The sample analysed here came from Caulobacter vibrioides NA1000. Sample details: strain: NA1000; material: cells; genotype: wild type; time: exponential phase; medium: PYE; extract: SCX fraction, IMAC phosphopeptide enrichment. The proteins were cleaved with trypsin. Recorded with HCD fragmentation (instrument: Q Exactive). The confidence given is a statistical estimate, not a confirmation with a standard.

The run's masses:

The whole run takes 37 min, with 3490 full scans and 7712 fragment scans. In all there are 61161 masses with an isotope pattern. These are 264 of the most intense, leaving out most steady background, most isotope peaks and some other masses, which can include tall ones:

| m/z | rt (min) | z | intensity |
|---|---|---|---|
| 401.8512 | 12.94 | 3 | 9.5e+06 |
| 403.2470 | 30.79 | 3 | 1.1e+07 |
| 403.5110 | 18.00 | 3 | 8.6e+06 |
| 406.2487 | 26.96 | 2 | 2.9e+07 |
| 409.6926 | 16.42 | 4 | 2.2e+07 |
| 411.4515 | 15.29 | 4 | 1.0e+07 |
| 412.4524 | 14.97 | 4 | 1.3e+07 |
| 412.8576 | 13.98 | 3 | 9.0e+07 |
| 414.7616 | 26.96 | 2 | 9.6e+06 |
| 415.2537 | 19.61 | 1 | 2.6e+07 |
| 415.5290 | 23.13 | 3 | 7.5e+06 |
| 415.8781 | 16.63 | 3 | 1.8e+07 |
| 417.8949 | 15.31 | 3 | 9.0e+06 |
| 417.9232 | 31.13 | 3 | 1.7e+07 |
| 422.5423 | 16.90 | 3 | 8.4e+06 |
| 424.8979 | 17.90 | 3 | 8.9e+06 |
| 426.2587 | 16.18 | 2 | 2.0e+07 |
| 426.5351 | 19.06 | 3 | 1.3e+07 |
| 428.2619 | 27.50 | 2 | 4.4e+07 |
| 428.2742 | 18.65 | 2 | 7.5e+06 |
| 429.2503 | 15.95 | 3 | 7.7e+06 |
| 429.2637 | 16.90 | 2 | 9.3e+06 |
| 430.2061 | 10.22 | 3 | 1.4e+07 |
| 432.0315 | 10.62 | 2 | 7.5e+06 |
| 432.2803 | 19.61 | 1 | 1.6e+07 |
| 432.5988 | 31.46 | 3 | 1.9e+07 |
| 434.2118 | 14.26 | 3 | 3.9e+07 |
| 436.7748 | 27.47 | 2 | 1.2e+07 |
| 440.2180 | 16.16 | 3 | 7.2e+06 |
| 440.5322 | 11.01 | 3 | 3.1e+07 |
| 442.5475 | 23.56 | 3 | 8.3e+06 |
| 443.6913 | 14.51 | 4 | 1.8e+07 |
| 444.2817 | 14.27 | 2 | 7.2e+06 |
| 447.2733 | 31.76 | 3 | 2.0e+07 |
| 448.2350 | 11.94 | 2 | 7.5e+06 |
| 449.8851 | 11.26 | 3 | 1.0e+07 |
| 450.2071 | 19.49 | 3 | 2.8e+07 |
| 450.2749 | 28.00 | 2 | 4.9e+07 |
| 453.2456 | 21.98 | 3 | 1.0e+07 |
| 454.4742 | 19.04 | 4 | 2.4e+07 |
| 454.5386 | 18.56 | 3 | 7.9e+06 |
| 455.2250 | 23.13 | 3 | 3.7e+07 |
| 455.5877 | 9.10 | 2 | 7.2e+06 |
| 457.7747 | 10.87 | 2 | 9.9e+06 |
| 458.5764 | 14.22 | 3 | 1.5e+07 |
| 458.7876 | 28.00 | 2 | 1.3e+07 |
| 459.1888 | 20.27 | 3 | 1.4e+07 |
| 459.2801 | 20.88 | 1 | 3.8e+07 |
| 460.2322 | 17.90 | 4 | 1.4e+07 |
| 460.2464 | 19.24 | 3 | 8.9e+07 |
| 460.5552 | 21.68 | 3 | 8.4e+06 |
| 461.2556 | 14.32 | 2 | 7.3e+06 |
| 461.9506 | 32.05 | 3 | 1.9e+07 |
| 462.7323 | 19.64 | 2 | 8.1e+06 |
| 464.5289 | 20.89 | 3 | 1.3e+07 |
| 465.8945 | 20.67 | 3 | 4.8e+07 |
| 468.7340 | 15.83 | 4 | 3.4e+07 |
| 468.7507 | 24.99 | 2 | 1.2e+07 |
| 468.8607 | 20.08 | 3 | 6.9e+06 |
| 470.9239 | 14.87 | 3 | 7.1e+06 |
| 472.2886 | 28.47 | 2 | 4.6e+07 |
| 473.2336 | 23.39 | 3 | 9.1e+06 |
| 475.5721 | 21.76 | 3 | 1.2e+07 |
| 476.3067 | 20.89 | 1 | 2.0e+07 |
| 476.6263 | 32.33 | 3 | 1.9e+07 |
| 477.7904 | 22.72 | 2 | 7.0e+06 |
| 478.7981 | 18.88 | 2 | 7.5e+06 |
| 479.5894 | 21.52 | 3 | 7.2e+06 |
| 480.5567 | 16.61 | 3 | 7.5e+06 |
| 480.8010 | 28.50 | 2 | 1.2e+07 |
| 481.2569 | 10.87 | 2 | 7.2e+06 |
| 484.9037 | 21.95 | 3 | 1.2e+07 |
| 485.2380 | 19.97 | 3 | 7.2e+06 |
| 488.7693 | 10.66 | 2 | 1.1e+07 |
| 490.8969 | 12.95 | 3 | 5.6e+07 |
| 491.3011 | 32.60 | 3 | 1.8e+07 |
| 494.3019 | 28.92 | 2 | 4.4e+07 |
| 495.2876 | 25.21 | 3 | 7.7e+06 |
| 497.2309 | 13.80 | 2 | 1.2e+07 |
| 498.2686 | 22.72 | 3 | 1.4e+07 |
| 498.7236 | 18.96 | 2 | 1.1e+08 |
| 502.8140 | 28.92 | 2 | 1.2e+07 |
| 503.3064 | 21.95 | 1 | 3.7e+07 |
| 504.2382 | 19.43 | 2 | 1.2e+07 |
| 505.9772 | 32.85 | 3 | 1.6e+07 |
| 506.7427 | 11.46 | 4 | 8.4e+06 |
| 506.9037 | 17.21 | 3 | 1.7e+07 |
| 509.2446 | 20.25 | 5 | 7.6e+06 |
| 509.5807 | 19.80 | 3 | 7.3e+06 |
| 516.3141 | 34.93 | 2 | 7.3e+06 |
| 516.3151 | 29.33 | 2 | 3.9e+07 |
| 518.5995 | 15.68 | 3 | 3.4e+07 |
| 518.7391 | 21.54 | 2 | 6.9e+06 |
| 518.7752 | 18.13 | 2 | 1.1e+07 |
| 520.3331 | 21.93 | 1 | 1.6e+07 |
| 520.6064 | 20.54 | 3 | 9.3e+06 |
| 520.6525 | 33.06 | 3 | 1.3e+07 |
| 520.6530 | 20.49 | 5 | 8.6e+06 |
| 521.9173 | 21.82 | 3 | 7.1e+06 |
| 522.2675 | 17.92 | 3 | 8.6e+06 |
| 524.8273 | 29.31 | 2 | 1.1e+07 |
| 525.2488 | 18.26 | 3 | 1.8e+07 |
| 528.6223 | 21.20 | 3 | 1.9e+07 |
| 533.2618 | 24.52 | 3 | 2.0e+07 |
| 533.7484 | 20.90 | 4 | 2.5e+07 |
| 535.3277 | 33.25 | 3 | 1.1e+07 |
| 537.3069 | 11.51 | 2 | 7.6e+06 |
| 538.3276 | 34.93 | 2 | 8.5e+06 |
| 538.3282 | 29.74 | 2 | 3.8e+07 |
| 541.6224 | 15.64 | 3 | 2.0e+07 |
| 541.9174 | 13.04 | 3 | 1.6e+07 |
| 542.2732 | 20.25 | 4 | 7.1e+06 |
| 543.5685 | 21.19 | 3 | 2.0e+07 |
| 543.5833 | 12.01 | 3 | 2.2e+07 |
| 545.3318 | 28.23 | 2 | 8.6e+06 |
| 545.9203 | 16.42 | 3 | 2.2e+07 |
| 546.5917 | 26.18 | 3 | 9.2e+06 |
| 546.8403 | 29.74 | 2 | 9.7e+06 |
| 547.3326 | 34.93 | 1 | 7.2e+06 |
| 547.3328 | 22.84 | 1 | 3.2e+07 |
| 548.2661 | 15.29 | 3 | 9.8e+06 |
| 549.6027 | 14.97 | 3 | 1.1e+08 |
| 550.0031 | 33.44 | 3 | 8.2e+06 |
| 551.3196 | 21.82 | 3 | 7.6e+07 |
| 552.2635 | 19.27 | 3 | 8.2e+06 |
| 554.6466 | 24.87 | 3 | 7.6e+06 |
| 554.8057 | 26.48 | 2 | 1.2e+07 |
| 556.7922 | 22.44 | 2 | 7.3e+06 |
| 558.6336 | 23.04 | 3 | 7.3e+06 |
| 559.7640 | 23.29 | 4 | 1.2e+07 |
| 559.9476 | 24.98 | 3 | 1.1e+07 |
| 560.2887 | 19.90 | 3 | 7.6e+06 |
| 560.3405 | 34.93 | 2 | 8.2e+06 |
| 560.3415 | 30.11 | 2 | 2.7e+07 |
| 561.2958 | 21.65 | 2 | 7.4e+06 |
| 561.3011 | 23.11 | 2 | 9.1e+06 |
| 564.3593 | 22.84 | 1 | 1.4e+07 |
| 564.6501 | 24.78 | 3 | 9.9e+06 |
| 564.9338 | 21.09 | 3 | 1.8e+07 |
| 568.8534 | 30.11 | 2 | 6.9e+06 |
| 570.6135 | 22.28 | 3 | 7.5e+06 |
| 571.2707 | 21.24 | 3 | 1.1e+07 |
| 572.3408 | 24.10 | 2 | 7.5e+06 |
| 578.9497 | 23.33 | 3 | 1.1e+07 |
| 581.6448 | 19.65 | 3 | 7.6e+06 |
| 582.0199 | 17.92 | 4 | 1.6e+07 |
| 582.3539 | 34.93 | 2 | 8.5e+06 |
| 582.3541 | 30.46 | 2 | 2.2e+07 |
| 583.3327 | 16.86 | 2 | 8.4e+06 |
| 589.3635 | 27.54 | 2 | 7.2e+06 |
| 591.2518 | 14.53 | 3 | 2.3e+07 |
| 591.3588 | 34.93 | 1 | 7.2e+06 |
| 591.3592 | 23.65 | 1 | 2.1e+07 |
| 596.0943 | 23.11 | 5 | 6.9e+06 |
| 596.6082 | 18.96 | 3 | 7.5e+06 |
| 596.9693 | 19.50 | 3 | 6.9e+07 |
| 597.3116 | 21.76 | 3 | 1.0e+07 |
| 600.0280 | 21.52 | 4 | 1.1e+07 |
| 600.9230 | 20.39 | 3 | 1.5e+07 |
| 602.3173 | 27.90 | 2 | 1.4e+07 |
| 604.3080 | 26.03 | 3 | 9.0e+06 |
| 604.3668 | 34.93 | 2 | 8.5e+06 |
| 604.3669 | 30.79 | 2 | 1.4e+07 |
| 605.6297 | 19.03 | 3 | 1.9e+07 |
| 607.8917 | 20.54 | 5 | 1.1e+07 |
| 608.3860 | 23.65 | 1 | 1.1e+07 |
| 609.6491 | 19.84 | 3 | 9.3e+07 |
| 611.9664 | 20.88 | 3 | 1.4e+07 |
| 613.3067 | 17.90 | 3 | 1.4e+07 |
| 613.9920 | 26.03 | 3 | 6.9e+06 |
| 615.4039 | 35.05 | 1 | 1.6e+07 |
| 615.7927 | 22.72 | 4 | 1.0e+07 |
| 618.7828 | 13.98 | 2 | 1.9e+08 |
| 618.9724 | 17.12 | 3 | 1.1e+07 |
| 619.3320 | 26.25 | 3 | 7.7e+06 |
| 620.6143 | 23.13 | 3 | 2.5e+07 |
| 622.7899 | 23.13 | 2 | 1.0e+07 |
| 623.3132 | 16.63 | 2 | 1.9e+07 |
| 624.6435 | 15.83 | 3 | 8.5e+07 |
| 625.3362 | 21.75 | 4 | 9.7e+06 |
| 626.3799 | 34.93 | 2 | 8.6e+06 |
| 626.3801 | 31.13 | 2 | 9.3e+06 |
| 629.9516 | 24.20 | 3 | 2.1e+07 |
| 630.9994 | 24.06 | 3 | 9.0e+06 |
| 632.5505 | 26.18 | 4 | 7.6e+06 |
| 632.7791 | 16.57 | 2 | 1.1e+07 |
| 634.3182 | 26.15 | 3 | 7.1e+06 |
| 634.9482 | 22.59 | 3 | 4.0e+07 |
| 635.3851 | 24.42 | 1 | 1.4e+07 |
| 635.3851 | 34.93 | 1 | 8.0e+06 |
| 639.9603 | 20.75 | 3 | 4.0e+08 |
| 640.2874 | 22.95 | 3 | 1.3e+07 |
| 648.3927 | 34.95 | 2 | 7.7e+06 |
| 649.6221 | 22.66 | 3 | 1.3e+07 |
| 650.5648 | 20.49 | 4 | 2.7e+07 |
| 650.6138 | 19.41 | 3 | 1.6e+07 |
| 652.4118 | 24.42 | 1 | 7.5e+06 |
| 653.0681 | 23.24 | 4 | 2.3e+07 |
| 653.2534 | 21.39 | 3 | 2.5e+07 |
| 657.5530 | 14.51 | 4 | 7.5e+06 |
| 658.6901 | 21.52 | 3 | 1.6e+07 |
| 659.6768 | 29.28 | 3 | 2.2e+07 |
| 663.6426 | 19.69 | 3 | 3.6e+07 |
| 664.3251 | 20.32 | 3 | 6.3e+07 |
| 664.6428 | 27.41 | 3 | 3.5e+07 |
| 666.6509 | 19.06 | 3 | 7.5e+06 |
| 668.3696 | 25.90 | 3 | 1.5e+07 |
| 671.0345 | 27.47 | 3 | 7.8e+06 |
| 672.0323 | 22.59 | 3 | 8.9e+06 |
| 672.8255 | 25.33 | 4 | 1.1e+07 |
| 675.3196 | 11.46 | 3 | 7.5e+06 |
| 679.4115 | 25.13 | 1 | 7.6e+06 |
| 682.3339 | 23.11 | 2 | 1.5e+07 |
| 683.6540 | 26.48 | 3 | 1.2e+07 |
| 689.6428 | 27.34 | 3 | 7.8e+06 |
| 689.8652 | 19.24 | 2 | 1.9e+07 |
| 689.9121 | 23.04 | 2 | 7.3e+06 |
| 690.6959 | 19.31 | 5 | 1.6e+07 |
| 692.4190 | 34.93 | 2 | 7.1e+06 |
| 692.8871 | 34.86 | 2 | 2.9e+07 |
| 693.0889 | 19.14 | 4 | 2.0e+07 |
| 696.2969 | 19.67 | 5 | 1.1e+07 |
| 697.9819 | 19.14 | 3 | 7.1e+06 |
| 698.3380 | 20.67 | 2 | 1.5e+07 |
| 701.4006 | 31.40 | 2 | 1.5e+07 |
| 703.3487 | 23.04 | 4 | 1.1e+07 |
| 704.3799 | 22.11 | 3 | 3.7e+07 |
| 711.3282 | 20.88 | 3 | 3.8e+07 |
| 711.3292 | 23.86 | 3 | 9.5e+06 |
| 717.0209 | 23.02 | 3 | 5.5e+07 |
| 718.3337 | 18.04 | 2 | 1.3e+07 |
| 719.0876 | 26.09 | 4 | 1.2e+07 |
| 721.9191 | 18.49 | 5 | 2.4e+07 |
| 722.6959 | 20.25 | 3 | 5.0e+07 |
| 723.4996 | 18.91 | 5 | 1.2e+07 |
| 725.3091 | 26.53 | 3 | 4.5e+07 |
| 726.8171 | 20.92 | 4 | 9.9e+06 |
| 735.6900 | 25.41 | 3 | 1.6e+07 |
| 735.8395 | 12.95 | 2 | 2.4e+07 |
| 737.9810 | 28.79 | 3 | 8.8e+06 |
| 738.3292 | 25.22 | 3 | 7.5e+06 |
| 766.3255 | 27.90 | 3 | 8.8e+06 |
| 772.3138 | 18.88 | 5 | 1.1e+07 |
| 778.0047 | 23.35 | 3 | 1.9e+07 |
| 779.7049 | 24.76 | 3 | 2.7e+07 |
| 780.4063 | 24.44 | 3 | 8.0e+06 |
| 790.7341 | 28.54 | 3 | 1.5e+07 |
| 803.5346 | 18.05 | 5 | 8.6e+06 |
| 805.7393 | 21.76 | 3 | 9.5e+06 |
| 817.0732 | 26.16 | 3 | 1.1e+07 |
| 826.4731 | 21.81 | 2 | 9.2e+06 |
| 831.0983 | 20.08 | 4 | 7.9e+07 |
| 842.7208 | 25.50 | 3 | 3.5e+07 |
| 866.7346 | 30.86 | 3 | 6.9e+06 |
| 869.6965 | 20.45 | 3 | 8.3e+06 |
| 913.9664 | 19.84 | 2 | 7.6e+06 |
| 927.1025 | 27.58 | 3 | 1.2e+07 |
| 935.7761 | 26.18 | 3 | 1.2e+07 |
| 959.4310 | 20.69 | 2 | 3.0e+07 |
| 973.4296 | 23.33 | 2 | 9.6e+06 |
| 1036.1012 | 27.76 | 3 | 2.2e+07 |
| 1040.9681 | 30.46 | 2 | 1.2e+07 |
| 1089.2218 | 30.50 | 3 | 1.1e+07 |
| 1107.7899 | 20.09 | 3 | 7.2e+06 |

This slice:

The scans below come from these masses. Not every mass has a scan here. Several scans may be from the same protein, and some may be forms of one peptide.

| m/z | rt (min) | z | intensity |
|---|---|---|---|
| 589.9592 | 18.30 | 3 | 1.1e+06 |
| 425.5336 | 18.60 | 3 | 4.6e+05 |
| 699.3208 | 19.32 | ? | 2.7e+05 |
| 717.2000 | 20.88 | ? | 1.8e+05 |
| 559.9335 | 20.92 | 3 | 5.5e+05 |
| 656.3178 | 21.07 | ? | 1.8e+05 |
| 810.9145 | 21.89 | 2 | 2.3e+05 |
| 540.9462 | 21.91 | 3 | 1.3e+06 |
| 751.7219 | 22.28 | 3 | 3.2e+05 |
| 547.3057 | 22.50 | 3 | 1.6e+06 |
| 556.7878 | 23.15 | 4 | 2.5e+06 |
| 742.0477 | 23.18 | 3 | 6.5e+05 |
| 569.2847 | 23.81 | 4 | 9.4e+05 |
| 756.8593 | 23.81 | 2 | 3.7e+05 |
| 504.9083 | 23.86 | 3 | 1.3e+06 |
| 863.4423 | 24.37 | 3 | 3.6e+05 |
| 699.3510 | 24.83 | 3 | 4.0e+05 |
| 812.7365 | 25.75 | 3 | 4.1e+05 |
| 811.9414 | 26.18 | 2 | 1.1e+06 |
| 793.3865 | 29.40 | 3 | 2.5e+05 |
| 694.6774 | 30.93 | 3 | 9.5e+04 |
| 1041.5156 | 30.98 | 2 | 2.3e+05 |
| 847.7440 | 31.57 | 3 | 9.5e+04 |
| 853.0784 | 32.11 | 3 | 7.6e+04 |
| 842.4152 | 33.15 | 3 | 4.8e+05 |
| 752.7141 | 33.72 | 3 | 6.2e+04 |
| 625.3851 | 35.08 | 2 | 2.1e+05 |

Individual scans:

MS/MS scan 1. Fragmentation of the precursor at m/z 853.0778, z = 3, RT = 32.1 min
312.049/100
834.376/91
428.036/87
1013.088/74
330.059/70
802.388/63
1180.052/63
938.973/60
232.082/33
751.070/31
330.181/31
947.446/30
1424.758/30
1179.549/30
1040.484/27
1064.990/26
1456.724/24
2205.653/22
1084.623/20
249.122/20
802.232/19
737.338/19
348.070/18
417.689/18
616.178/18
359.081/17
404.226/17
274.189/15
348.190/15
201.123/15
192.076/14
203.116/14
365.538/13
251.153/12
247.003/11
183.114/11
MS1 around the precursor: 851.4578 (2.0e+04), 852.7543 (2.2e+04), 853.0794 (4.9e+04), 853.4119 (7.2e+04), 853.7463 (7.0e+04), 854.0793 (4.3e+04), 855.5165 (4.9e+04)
Assignments: y4 at 404.226, y7 +PW(+31.99)D at 834.376, y7++ at 417.689, y8 +L at 947.446, y13 at 1456.724, y16++ +PWH at 938.973, b2 +VT at 201.123, b3 +F at 348.190, b2-H2O at 183.114, b3-H2O at 330.181
Assignment: VTFMSDPWHPELAVLPW(+31.99)DATGR - 0.40; or something else - 0.60

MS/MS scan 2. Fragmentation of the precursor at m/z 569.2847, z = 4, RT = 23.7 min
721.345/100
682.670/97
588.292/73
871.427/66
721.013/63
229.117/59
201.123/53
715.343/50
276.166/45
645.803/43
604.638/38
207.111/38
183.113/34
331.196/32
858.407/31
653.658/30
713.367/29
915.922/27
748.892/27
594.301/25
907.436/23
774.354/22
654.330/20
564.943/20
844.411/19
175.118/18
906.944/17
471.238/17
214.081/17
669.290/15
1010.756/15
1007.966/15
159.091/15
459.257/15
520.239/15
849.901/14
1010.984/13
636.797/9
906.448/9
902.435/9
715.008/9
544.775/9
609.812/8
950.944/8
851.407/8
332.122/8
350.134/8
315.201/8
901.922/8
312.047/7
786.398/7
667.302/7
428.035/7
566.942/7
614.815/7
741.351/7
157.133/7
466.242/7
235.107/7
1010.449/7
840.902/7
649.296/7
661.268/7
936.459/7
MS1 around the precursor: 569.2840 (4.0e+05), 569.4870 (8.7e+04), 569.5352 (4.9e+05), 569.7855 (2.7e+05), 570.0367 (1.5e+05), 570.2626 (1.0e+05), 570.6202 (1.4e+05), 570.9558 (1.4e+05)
Assignments: y3 +PSK at 331.196, y5 +GA at 459.257, y6 +E at 588.292, y8 +PW at 871.427, y15+++ at 566.942, y16++ +L at 906.448, y16+++ at 604.638, y17+++ +F at 653.658, y18+++ +S at 682.670, y19+++ +D at 721.013, b2 +LD at 229.117, y13-NH3++ at 741.351, y15-H2O++ at 840.902, a2 at 201.123, int. SF-CO at 207.111, int. SF at 235.107, int. DSF-H2O at 332.122, int. DSF at 350.134, imm. W at 159.091, y19+++ M+1 at 721.345, y16++ M+1 at 906.944
Assignment: LDSFLEAEARRDPWEGAPSK - 0.90

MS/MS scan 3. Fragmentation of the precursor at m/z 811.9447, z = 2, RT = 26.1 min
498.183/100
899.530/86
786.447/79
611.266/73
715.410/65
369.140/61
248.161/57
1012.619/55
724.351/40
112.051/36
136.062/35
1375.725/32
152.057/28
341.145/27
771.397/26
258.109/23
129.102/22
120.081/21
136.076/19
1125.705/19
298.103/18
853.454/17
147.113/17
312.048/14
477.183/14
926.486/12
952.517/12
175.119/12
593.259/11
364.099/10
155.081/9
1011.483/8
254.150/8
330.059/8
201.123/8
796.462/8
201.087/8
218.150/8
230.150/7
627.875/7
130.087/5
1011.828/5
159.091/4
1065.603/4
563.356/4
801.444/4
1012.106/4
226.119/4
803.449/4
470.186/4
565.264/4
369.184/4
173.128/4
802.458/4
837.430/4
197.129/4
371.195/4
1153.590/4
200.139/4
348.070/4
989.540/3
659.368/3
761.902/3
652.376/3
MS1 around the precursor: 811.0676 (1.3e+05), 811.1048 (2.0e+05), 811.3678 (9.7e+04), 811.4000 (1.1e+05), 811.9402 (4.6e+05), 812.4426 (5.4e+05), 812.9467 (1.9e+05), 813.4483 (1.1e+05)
Assignments: y1 +K at 147.113, y2 +T at 248.161, y6 at 715.410, y7 +A at 786.447, y8 +L at 899.530, y9 +L at 1012.619, y10 +L at 1125.705, y10++ at 563.356, y11++ +E at 627.875, b3 +(-17.03)-QEG at 298.103, b4 +A at 369.140, b5 +E at 498.183, b6 +L at 611.266, b7 +L at 724.351, b8 +L at 837.430, b13 at 1375.725, y1-H2O at 129.102, y1-NH3 at 130.087, y2-H2O at 230.150, b6-H2O at 593.259, a4 at 341.145, a5 at 470.186, int. AE at 201.087, int. EGA at 258.109, int. GAEL at 371.195
Assignment: (-17.03)-QEGAELLLAPRVDTK - 0.99

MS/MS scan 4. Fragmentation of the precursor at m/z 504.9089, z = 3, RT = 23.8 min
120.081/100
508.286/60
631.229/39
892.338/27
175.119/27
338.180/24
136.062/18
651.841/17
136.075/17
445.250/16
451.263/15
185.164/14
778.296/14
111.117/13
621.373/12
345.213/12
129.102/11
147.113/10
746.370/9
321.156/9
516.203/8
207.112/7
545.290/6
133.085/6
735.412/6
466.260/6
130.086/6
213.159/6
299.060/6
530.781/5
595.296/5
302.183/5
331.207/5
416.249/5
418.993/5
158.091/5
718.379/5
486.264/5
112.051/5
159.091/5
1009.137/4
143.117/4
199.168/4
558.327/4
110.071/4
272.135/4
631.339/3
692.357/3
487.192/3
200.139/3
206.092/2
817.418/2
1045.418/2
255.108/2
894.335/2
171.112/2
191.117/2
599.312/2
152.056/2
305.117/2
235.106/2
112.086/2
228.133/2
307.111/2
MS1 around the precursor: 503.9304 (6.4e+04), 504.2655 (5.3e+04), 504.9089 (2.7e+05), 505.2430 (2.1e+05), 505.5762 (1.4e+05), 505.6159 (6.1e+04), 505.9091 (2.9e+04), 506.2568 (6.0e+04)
Assignments: y1 +R at 175.119, y2 +Y at 338.180, y3 +I at 451.263, y4 +G at 508.286, y5 +L at 621.373, y6 +N at 735.412, b2 +DR at 272.135, b4 +ED at 516.203, b5 +D at 631.229, b6 +F at 778.296, b7 +N at 892.338, y1-NH3 at 158.091, y2-NH3 at 321.156, y6-NH3 at 718.379, b2-NH3 at 255.108, b5-H2O++ at 307.111, b9-NH3 at 1045.418, int. LG-CO at 143.117, int. LG at 171.112, int. NL-CO at 200.139, int. NL at 228.133, imm. R-NH3 at 112.086, imm. F at 120.081, imm. Y at 136.075
Assignment: DREDDFNLGIYR - 0.99

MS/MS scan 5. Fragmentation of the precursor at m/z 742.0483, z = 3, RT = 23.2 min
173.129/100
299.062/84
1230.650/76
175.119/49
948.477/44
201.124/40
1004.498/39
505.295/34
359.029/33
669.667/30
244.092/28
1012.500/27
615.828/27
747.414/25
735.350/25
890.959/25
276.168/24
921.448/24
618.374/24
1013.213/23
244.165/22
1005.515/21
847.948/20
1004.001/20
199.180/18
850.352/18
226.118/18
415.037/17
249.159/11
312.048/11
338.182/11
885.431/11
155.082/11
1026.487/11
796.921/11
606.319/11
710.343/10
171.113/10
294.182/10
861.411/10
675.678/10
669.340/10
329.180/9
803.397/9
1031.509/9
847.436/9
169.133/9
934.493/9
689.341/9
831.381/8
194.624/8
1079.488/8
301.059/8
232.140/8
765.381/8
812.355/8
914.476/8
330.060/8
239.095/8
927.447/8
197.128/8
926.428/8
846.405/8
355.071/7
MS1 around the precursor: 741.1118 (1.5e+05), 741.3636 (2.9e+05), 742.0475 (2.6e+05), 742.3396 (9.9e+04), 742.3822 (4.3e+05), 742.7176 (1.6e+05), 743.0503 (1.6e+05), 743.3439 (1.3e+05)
Assignments: y4 at 505.295, y5 +I at 618.374, y6 +E at 747.414, y11 at 1230.650, y11++ at 615.828, y14++ +SFK at 796.921, y15++ +T at 847.436, y16++ +S at 890.959, y17++ +D at 948.477, y18++ +Q at 1012.500, b2 +SL at 201.124, b3 +Q at 329.180, y18-NH3++ at 1004.001, a2 at 173.129, y18-NH3++ M+1 at 1004.498
Assignment: SLQDSTSFKPASDIEIAMRK - 0.90

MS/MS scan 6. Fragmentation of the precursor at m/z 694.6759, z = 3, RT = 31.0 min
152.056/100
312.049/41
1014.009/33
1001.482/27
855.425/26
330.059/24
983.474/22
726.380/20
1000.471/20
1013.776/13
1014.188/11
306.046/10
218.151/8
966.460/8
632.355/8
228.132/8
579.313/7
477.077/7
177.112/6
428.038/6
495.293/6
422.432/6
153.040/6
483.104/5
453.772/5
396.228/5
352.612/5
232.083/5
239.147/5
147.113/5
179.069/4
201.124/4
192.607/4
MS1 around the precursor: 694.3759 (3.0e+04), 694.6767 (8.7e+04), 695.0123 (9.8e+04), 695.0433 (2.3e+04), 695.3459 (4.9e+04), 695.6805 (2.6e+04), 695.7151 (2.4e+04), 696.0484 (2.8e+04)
Assignments: y1 +K at 147.113, y2 +A at 218.151, y5 +DFV at 579.313, y6 +F at 726.380, y7 +E at 855.425, y8 +Q at 983.474, b4 at 396.228, b5 +V at 495.293, b10 at 1000.471, y2-NH3 at 201.124, y8-NH3 at 966.460
Assignment: GPIQVFEGGDVQEFDFVAK - 0.99

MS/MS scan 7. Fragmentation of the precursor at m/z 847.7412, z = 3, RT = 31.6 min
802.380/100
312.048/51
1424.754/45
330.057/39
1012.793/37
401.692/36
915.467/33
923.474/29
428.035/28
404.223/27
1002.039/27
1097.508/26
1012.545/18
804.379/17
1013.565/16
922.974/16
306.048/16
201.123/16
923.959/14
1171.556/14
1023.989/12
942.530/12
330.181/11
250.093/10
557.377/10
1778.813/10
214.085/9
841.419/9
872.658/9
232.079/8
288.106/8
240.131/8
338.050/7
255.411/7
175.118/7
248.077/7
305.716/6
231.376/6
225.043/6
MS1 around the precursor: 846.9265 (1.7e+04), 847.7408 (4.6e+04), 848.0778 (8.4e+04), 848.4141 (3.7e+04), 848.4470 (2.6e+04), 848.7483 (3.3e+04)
Assignments: y1 +R at 175.118, y4 +ATG at 404.223, y7 +PWD at 802.380, y7++ at 401.692, y8 +L at 915.467, y13 at 1424.754, y16++ +PWH at 922.974, y18++ +SD at 1023.989, y19++ +M(+15.99) at 1097.508, b2 +VT at 201.123, b3-H2O at 330.181, y16++ M+1 at 923.474
Assignment: VTFM(+15.99)SDPWHPELAVLPWDATGR - 0.90

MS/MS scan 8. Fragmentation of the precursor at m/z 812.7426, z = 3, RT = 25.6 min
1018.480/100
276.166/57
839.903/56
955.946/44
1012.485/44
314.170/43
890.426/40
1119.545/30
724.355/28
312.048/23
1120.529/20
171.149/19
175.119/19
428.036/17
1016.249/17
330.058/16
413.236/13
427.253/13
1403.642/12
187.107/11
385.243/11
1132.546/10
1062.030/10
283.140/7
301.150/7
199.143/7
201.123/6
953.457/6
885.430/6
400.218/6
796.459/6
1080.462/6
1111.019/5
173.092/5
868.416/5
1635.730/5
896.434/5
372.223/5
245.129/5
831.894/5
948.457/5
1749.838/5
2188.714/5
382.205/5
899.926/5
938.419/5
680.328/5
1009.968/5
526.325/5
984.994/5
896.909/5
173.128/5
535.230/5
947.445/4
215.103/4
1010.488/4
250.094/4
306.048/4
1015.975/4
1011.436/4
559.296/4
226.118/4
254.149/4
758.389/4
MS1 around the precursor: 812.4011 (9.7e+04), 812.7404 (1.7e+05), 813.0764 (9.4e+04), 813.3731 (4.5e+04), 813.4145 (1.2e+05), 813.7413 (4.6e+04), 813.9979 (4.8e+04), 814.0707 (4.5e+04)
Assignments: y1 +R at 175.119, y2 +T at 276.166, y15++ at 839.903, y16++ +T at 890.426, y17++ +M at 955.946, y18++ +L at 1012.485, y19++ +V at 1062.030, y20++ +D at 1119.545, b2 +VV at 199.143, b3 +D at 314.170, b4 +V at 413.236, b5 +L at 526.325, y20-NH3++ at 1111.019, a2 at 171.149, a4 at 385.243, int. VD-CO at 187.107, int. VD at 215.103, int. PAG at 226.118, int. VDVL at 427.253
Assignment: VVDVLMTPAGETTFEGERIDTR - 0.90

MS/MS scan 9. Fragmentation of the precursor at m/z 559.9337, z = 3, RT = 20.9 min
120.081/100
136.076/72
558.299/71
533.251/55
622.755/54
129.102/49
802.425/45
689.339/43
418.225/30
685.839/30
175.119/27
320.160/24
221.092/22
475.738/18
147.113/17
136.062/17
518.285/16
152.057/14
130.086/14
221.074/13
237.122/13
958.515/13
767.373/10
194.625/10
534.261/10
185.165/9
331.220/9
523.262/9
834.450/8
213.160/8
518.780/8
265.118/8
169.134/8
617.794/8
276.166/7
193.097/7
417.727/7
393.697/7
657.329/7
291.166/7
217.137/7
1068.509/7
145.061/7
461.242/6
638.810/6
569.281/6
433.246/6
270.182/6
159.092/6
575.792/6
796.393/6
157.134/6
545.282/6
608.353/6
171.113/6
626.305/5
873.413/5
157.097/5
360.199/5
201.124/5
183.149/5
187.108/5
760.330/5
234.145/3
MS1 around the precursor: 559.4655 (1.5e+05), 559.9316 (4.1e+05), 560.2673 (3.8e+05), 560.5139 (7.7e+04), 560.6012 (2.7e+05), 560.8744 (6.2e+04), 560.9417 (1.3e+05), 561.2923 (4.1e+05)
Assignments: y1 +K at 147.113, y2 +S at 234.145, y3 +G at 291.166, y9++ at 518.285, y10++ +D at 575.792, y11++ +Y at 657.329, y12++ +G at 685.839, y13++ +Y at 767.373, b2 +SG at 145.061, y1-H2O at 129.102, y1-NH3 at 130.086, int. IEAF at 461.242, imm. F at 120.081, imm. Y at 136.076
Assignment: SGYGYDQRIEAFGSK - 0.99

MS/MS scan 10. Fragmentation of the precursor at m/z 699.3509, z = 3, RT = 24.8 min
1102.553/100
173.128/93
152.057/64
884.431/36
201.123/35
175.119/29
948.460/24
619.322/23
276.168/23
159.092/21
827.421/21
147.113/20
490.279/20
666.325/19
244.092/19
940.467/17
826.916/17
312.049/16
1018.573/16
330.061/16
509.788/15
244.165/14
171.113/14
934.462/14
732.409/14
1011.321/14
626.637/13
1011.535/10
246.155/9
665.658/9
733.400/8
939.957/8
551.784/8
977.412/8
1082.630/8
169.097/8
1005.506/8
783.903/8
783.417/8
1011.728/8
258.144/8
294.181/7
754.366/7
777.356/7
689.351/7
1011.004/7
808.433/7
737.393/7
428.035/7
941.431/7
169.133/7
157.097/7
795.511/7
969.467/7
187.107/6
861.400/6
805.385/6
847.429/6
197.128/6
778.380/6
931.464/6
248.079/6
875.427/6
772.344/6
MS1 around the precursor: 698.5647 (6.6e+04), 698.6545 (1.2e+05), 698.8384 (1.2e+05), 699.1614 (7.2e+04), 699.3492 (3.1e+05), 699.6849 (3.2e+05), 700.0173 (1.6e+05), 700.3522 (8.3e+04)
Relative to scan 5, the neutral mass is about 128.09 Da lighter. Shared peaks include that scan's b2. Shifted by that mass, divided by the ion's charge: that scan's y5 to 490.279 (y4 here), y6 to 619.322 (y5 here), y11 to 1102.553 (y10 here), y11++ to 551.784 (y10++ here), y16++ to 826.916 (y15++ here).
Assignments: y1 +R at 175.119, y4 +IAM at 490.279, y5 +E at 619.322, y6 +I at 732.409, y7 +D at 847.429, y8 +S at 934.462, y9 +A at 1005.506, y10 +P at 1102.553, y10++ at 551.784, y15++ at 826.916, y16++ +D at 884.431, y17++ +Q at 948.460, b2 +SL at 201.123, y16-H2O++ at 875.427, y17-NH3++ at 939.957, a2 at 173.128, int. PA at 169.097, int. QD at 244.092, int. FK at 276.168, y15++ M+1 at 827.421
Assignment: SLQDSTSFKPASDIEIAMR - 0.99

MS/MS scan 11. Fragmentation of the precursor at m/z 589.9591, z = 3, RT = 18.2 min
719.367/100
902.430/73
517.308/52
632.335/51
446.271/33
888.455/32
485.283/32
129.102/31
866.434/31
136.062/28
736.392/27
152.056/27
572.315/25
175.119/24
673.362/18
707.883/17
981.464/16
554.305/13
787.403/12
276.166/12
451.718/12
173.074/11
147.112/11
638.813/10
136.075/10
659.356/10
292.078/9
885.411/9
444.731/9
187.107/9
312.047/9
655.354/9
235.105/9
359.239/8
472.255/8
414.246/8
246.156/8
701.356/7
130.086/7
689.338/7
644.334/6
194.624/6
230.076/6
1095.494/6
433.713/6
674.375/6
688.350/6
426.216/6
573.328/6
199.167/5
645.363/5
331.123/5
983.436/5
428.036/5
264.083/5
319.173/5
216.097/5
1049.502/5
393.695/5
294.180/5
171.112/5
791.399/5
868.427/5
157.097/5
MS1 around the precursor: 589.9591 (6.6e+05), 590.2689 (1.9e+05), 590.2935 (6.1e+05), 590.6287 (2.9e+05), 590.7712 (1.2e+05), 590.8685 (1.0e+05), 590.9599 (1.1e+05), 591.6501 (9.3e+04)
Assignments: y1 +R at 175.119, y2 +A at 246.156, y3 +L at 359.239, y4 +S at 446.271, y5 +A at 517.308, y6 +D at 632.335, y7 +S at 719.367, y8 +F at 866.434, y9 +D at 981.464, b4 at 414.246, b5 +A at 485.283, b6 +S at 572.315, b7 +T at 673.362, b8 +N at 787.403, b9 +D at 902.430, b9++ at 451.718, b10 +F at 1049.502, y7-H2O at 701.356, b6-H2O at 554.305, b7-H2O at 655.354, b9-NH3 at 885.411, a7 at 645.363, int. VG-CO at 129.102, int. VG at 157.097, int. TN at 216.097, int. ND at 230.076, int. FS at 235.105, int. TND at 331.123
Assignment: RVGTASTNDFSDASLAR - 0.99

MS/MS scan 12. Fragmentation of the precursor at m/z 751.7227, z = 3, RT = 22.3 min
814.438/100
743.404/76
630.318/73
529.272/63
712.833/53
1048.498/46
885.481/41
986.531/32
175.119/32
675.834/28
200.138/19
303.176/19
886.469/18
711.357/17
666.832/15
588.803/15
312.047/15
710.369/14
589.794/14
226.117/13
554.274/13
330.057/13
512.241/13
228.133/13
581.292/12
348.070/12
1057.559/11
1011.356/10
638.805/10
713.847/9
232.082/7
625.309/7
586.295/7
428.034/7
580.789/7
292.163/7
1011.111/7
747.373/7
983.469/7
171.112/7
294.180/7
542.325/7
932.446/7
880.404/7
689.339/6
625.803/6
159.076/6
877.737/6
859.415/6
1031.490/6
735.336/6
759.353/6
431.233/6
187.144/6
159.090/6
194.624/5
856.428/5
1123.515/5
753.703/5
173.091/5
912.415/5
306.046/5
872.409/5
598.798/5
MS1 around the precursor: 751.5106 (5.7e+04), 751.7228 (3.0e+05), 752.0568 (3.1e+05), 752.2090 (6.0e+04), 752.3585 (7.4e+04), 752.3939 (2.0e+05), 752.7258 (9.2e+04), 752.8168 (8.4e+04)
Assignments: y1 +R at 175.119, y2 +Q at 303.176, y4 +PE at 529.272, y5 +T at 630.318, y6 +I at 743.404, y7 +A at 814.438, y8 +A at 885.481, y9 +T at 986.531, y10 +A at 1057.559, b2 +QV at 228.133, b11++ at 598.798, y4-NH3 at 512.241, y17-NH3++ at 859.415, b10-H2O++ at 554.274, b11-H2O++ at 589.794, b12-H2O++ at 625.309, b12-NH3++ at 625.803, b13-H2O++ at 675.834, b14-H2O++ at 711.357, a2 at 200.138, int. SA at 159.076, int. AT at 173.091, int. YK at 292.163
Assignment: QVYKPSSTFSAATAAITPEQR - 0.99

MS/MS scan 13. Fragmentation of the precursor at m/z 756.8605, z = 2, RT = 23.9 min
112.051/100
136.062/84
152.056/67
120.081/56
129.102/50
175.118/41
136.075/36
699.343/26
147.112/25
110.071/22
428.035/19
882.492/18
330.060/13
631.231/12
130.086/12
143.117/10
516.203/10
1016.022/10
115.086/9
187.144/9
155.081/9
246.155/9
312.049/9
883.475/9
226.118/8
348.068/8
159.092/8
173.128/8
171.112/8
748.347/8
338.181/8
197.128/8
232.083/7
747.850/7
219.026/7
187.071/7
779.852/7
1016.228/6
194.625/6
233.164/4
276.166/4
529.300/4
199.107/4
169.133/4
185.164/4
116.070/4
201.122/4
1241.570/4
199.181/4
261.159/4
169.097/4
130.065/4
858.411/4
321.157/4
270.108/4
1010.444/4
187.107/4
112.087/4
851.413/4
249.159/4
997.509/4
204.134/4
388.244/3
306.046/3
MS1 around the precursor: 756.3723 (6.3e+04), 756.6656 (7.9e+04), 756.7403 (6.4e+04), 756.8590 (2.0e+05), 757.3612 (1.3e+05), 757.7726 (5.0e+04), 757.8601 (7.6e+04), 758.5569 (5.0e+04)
The same neutral mass as scan 4, in a different charge state and at about the same time. Recurring here: that scan's b4, b5, y1 and y2.
Assignments: y1 +R at 175.118, y2 +Y at 338.181, y8 at 997.509, y10 +ED at 1241.570, y11++ +R at 699.343, b4 at 516.203, b5 +D at 631.231, y2-NH3 at 321.157, precursor-H2O++ at 747.850, precursor-NH3++ at 748.347, imm. R-NH3 at 112.087, imm. F at 120.081, imm. Y at 136.075
Assignment: DREDDFNLGIYR - 0.99

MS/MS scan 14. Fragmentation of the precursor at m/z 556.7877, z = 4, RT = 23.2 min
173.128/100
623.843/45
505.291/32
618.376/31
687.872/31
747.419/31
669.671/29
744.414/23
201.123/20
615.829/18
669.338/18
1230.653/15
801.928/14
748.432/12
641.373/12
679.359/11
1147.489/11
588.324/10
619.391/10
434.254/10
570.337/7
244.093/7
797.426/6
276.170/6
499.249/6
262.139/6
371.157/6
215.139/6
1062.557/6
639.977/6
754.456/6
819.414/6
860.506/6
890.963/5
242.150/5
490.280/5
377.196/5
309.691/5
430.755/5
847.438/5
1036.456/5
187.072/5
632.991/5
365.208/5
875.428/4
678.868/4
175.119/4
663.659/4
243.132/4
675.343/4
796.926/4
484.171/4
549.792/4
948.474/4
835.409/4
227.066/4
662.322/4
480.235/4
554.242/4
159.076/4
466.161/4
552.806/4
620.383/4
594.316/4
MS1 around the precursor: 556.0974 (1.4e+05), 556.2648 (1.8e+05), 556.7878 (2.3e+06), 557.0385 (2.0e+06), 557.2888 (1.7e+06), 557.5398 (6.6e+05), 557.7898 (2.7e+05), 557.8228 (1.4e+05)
Same neutral mass as scan 5, at another charge and at about the same time. Shared peaks include that scan's y4, y5, y6, y11, y11++, y14++, y16++ and y17++.
Assignments: y3 +MRK at 434.254, y4 +A at 505.291, y5 +I at 618.376, y5++ at 309.691, y6 +E at 747.419, y7 +I at 860.506, y7++ at 430.755, y9 +SD at 1062.557, y11 +PA at 1230.653, y11++ at 615.829, y14++ +SFK at 796.926, y16++ +ST at 890.963, y16+++ at 594.316, y17++ +D at 948.474, y18+++ +Q at 675.343, b2 +SL at 201.123, y6-H2O++ at 365.208, a2 at 173.128, int. AS at 159.076, int. IE-CO at 215.139, int. LQ at 242.150, int. IE at 243.132, int. QD at 244.093, int. FK at 276.170, int. PASD at 371.157, y14++ M+1 at 797.426
Assignment: SLQDSTSFKPASDIEIAMRK - 0.99

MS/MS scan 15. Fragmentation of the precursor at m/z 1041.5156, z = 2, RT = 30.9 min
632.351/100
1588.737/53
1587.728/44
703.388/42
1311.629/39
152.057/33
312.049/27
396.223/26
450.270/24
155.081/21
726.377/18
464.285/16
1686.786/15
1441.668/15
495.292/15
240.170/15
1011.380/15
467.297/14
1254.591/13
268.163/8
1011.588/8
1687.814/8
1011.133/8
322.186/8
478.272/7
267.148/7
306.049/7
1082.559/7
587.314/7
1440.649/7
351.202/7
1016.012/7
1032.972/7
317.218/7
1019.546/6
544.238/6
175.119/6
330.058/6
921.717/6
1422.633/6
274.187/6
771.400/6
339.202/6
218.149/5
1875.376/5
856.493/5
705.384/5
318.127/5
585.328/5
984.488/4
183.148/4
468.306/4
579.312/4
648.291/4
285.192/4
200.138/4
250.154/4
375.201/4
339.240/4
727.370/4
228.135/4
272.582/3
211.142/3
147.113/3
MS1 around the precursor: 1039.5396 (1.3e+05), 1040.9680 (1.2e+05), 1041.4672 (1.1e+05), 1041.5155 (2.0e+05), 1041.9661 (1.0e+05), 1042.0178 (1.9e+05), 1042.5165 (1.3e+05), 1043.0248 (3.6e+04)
The same neutral mass as scan 6, at another charge and at about the same time. Recurring here: that scan's b4, b5, y1, y2, y5 and y6.
Assignments: y1 +K at 147.113, y2 +A at 218.149, y3 +V at 317.218, y4 +F at 464.285, y5 +D at 579.312, y6 +F at 726.377, y9 +VQE at 1082.559, y11 +GD at 1254.591, y12 +G at 1311.629, y13 +E at 1440.649, y14 +F at 1587.728, y15 +V at 1686.786, b2 +GP at 155.081, b3 +I at 268.163, b4 +Q at 396.223, b5 +V at 495.292, b7 +FE at 771.400, y2-H2O at 200.138, y13-H2O at 1422.633, b3-H2O at 250.154, b5-NH3 at 478.272, a3 at 240.170, a5 at 467.297, int. PIQ at 339.202, int. QVF at 375.201, y14 M+1 at 1588.737
Assignment: GPIQVFEGGDVQEFDFVAK - 0.99

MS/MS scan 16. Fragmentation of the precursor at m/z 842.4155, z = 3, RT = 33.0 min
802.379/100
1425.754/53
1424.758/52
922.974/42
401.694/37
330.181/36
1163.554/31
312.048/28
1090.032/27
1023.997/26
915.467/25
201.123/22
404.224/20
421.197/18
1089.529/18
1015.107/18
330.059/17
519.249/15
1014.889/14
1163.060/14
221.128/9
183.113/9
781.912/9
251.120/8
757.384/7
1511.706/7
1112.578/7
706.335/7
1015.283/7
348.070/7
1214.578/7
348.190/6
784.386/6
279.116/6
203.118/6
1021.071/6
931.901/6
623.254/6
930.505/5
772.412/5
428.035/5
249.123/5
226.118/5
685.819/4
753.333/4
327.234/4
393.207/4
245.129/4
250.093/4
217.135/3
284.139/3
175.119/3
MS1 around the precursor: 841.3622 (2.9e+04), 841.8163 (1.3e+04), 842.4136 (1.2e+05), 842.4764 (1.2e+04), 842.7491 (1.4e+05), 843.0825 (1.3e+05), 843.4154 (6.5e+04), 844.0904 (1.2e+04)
Relative to scan 7, the neutral mass is about 15.98 Da lighter. Shared peaks include scan 7's y1, y4, y7, y7++, y8, y13, y16++ and y18++. Shifted by that mass, divided by the ion's charge: scan 7's y19++ to 1089.529.
Assignments: y1 +R at 175.119, y4 +ATG at 404.224, y5 +D at 519.249, y7 +PW at 802.379, y7++ at 401.694, y8 +L at 915.467, y13 at 1424.758, y16++ +PWH at 922.974, y18++ +SD at 1023.997, y19++ +M at 1089.529, y20++ +F at 1163.060, b2 +VT at 201.123, b3 +F at 348.190, b13 at 1511.706, y5-H2O++ at 251.120, y7-H2O at 784.386, y14-H2O++ at 772.412, b2-H2O at 183.113, b3-H2O at 330.181, int. TF-CO at 221.128, int. TF at 249.123, int. FM at 279.116, int. PW at 284.139, int. PWH at 421.197, y19++ M+1 at 1090.032, y20++ M+1 at 1163.554, y13 M+1 at 1425.754
Assignment: VTFMSDPWHPELAVLPWDATGR - 0.99

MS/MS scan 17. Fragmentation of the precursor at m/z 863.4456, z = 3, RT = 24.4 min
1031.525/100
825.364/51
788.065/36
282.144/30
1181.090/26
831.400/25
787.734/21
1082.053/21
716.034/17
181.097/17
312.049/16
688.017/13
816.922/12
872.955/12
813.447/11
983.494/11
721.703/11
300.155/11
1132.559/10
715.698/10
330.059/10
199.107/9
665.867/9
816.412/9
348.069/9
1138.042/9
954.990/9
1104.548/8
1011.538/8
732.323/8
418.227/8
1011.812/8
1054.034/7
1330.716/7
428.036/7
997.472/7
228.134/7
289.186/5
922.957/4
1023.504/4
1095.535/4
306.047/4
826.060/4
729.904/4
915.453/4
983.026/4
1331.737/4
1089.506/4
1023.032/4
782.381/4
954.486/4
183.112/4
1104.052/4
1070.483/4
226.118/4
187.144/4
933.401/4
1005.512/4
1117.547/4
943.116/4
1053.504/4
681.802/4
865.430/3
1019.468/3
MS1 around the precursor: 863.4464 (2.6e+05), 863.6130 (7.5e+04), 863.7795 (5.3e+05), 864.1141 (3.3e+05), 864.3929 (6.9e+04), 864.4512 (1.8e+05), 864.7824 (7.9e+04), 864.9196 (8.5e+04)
Assignments: y3 +AAK at 289.186, y4 +E at 418.227, y12 at 1330.716, y12++ at 665.867, y15++ +GED at 816.412, y16++ +L at 872.955, y17++ +Y at 954.486, y19++ +PG at 1031.525, y20++ +T at 1082.053, y21++ +T at 1132.559, y22++ +P at 1181.090, y22+++ at 787.734, b3 +AGV at 228.134, int. PTT-H2O at 282.144, int. PTT at 300.155, y22+++ M+1 at 788.065
Assignment: AGVPTTPGYLGEDQSVERLTVEAAK - 0.90

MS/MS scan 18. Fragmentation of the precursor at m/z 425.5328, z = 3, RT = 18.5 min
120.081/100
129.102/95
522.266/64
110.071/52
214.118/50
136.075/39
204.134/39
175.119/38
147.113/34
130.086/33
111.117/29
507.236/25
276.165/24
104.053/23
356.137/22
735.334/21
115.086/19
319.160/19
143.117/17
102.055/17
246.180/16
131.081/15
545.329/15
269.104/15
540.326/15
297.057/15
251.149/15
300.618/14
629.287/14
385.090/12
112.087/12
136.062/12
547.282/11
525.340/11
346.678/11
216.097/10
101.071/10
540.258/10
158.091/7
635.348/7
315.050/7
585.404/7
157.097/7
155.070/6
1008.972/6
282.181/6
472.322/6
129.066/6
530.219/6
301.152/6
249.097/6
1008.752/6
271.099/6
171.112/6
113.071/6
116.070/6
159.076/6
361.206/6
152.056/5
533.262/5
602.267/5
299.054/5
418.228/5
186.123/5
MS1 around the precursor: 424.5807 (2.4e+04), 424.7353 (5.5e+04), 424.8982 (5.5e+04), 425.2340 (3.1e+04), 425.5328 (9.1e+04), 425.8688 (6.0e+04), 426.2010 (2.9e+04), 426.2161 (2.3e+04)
Assignments: y1 +K at 147.113, y2 +G at 204.134, y3 +D at 319.160, y5 +ST at 507.236, y7 +PM at 735.334, b2 +AS at 159.076, b5 +MHL at 540.258, y1-H2O at 129.102, y1-NH3 at 130.086, y2-H2O at 186.123, y3-H2O at 301.152, a2 at 131.081, int. SMH at 356.137, imm. M at 104.053, imm. H at 110.071
Assignment: ASMHLPMSTDGK - 0.99

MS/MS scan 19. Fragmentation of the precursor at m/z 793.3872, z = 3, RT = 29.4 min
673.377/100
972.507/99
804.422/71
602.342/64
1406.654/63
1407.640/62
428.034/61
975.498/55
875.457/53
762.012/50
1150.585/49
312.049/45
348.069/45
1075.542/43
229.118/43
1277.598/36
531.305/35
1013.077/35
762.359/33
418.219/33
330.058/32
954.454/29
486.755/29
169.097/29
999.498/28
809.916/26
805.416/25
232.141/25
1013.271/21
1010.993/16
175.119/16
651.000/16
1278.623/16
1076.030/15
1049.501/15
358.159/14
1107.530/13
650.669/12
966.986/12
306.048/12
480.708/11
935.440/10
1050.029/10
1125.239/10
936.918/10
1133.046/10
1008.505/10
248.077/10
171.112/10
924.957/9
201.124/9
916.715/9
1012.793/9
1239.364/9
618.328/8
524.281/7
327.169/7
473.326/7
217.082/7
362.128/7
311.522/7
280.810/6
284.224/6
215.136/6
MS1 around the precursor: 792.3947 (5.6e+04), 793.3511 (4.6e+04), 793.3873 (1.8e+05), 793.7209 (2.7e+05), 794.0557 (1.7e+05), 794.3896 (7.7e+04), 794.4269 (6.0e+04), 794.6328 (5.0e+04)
Assignments: y1 +R at 175.119, y3 +GW at 418.219, y4 +I at 531.305, y5 +A at 602.342, y6 +A at 673.377, y7 +M at 804.422, y8 +A at 875.457, y9 +P at 972.507, y9++ at 486.755, y17++ at 954.454, y18++ +L at 1010.993, y20++ +DE at 1133.046, b2 +LD at 229.118, b3 +E at 358.159, b9 at 1075.542, b11 +SD at 1277.598, b12 +E at 1406.654, a2 at 201.124, int. PA at 169.097, int. IG at 171.112
Assignment: LDELTERAFSDEPAMAAIGWR - 0.99

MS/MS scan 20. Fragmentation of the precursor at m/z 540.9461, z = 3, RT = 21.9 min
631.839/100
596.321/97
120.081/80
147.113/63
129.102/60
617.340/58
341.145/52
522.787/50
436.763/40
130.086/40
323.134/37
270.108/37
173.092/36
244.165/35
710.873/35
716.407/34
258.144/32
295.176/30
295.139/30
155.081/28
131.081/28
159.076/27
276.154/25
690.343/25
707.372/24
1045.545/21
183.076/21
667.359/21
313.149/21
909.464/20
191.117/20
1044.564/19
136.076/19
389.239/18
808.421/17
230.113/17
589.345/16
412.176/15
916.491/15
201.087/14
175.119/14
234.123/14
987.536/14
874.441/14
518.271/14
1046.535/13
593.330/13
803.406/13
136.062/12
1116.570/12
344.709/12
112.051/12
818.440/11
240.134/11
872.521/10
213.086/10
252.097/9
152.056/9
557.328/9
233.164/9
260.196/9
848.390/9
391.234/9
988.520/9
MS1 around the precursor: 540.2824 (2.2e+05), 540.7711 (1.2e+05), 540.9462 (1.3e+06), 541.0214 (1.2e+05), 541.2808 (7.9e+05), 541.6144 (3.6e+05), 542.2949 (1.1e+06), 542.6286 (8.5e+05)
Assignments: y1 +K at 147.113, y2 +E at 276.154, y3 +L at 389.239, y7 at 872.521, y7++ at 436.763, y8 +D at 987.536, y9 +G at 1044.564, y9++ at 522.787, y10++ +F at 596.321, y11++ +A at 631.839, y12++ +A at 667.359, y13++ +S at 710.873, b2 +EA at 201.087, y1-H2O at 129.102, y1-NH3 at 130.086, y2-H2O at 258.144, b2-H2O at 183.076, b3-H2O at 270.108, b4-H2O at 341.145, a2 at 173.092, int. AS-CO at 131.081, int. AS at 159.076, int. ASA at 230.113, imm. F at 120.081
Assignment: EASAAFGDDRVLLEK - 0.99

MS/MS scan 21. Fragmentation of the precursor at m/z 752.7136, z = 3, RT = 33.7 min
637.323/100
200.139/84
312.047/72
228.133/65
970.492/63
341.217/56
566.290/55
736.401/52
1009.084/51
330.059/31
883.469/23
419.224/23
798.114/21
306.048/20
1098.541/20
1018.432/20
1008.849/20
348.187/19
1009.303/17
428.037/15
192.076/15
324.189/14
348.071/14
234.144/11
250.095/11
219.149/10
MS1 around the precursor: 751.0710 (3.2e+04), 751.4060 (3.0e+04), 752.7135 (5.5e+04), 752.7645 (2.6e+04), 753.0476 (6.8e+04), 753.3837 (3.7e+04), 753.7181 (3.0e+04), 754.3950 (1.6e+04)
Assignments: y2 +SK at 234.144, y3 +N at 348.187, y4 +A at 419.224, y5 +F at 566.290, y6 +A at 637.323, y7 +V at 736.401, y8 +F at 883.469, y9 +S at 970.492, y10 +Q at 1098.541, b2 +NL at 228.133, b3 +I at 341.217, b3-NH3 at 324.189, a2 at 200.139
Assignment: NLIAAGFLNDEQSFVAFANSK - 0.99

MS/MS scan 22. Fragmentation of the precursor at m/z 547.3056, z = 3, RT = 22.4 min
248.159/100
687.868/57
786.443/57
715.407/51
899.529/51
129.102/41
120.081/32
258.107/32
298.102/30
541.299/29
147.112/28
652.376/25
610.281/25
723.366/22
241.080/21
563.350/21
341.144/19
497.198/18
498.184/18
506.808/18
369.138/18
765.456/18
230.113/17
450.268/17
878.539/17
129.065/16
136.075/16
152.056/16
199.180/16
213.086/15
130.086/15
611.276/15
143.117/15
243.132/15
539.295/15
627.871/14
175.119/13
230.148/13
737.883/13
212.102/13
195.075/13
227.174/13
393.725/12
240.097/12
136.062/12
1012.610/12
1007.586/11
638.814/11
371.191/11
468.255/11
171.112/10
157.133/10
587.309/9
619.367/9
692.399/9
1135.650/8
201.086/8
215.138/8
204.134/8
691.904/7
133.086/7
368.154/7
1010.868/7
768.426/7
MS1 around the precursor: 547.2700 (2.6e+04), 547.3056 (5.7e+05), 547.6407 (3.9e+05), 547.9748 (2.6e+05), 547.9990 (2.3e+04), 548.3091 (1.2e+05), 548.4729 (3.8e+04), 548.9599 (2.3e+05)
Relative to scan 3, the neutral mass is about 17.02 Da heavier. Recurring here: that scan's y1, y2, y6, y7, y8, y9, y10++ and y11++.
Assignments: y1 +K at 147.112, y2 +T at 248.159, y6 at 715.407, y7 +A at 786.443, y7++ at 393.725, y8 +L at 899.529, y8++ at 450.268, y9 +L at 1012.610, y9++ at 506.808, y10++ +L at 563.350, y11++ +E at 627.871, y13++ +GA at 691.904, b2 +QE at 258.107, y1-H2O at 129.102, y1-NH3 at 130.086, y2-H2O at 230.148, y7-H2O at 768.426, b2-H2O at 240.097, b2-NH3 at 241.080, b3-NH3 at 298.102, b4-H2O at 368.154, b4-NH3 at 369.138, b5-H2O at 497.198, b5-NH3 at 498.184, b6-H2O at 610.281, b7-H2O at 723.366, b13-H2O++ at 687.868, a2 at 230.113, precursor-H2O+++ at 541.299, int. GA at 129.065, int. LL-CO at 199.180, int. AE at 201.086, int. EL-CO at 215.138, int. LL at 227.174, int. EL at 243.132, int. GAEL at 371.191, int. PRVD at 468.255, y13++ M+1 at 692.399
Assignment: QEGAELLLAPRVDTK - 0.99

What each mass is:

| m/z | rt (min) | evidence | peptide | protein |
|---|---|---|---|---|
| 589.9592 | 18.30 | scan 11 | RVGTASTNDFSDASLAR | TldD/PmbA family protein (A0A0H3CB00) |
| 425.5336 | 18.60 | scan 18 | ASMHLPMSTDGK | Methylcrotonyl-CoA carboxylase biotin-containing subunit (A0A0H3C9X8) |
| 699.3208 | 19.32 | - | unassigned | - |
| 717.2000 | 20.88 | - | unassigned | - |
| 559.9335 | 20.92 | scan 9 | SGYGYDQRIEAFGSK | idhA |
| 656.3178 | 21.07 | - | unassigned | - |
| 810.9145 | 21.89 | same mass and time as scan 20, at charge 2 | EASAAFGDDRVLLEK | Methylcrotonyl-CoA carboxylase biotin-containing subunit (A0A0H3C9X8) |
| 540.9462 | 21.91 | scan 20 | EASAAFGDDRVLLEK | Methylcrotonyl-CoA carboxylase biotin-containing subunit (A0A0H3C9X8) |
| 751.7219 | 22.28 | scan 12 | QVYKPSSTFSAATAAITPEQR | TldD/PmbA family protein (A0A0H3CB00) |
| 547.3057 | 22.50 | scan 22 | QEGAELLLAPRVDTK | rplF |
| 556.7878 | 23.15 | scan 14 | SLQDSTSFKPASDIEIAMRK | TldD/PmbA family protein (A0A0H3CB00) |
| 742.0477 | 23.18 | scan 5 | SLQDSTSFKPASDIEIAMRK | TldD/PmbA family protein (A0A0H3CB00) |
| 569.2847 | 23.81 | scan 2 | LDSFLEAEARRDPWEGAPSK | Methylcrotonyl-CoA carboxylase biotin-containing subunit (A0A0H3C9X8) |
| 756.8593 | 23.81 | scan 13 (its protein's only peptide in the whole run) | DREDDFNLGIYR | 3-polyprenyl-4-hydroxybenzoate decarboxylase (A0A0H3C3A6) (rests on one peptide) |
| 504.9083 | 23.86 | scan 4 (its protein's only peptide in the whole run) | DREDDFNLGIYR | 3-polyprenyl-4-hydroxybenzoate decarboxylase (A0A0H3C3A6) (rests on one peptide) |
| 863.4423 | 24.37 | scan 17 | AGVPTTPGYLGEDQSVERLTVEAAK | Methylcrotonyl-CoA carboxylase biotin-containing subunit (A0A0H3C9X8) |
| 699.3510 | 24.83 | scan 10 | SLQDSTSFKPASDIEIAMR | TldD/PmbA family protein (A0A0H3CB00) |
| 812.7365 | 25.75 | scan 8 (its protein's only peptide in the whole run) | VVDVLMTPAGETTFEGERIDTR | hydroxymethylpyrimidine kinase (A0A0H3CC24) (rests on one peptide) |
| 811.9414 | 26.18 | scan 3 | (-17.03)-QEGAELLLAPRVDTK | rplF |
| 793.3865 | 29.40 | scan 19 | LDELTERAFSDEPAMAAIGWR | Methylcrotonyl-CoA carboxylase biotin-containing subunit (A0A0H3C9X8) |
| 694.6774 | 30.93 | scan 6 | GPIQVFEGGDVQEFDFVAK | Methylcrotonyl-CoA carboxylase biotin-containing subunit (A0A0H3C9X8) |
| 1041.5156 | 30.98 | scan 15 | GPIQVFEGGDVQEFDFVAK | Methylcrotonyl-CoA carboxylase biotin-containing subunit (A0A0H3C9X8) |
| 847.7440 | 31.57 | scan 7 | VTFM(+15.99)SDPWHPELAVLPWDATGR | TldD/PmbA family protein (A0A0H3CB00) |
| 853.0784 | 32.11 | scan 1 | VTFMSDPWHPELAVLPW(+31.99)DATGR (only a guess) | TldD/PmbA family protein (A0A0H3CB00), if the peptide is right |
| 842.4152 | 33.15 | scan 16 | VTFMSDPWHPELAVLPWDATGR | TldD/PmbA family protein (A0A0H3CB00) |
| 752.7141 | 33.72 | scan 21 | NLIAAGFLNDEQSFVAFANSK | TldD/PmbA family protein (A0A0H3CB00) |
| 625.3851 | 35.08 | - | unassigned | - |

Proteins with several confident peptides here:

- Scans 2, 6, 15, 17, 18, 19 and 20: 6 peptides of Methylcrotonyl-CoA carboxylase biotin-containing subunit (CCNA_02250, A0A0H3C9X8). These scans cover residues 126-150, 187-201, 449-489, 500-511 and 552-570 of its 654 residues.
- Scans 5, 7, 10, 11, 12, 14, 16 and 21: 6 peptides of TldD/PmbA family protein (CCNA_02915, A0A0H3CB00). These scans cover residues 64-80, 105-125, 140-160, 191-210 and 275-296 of its 441 residues. Scan 1 may belong here too.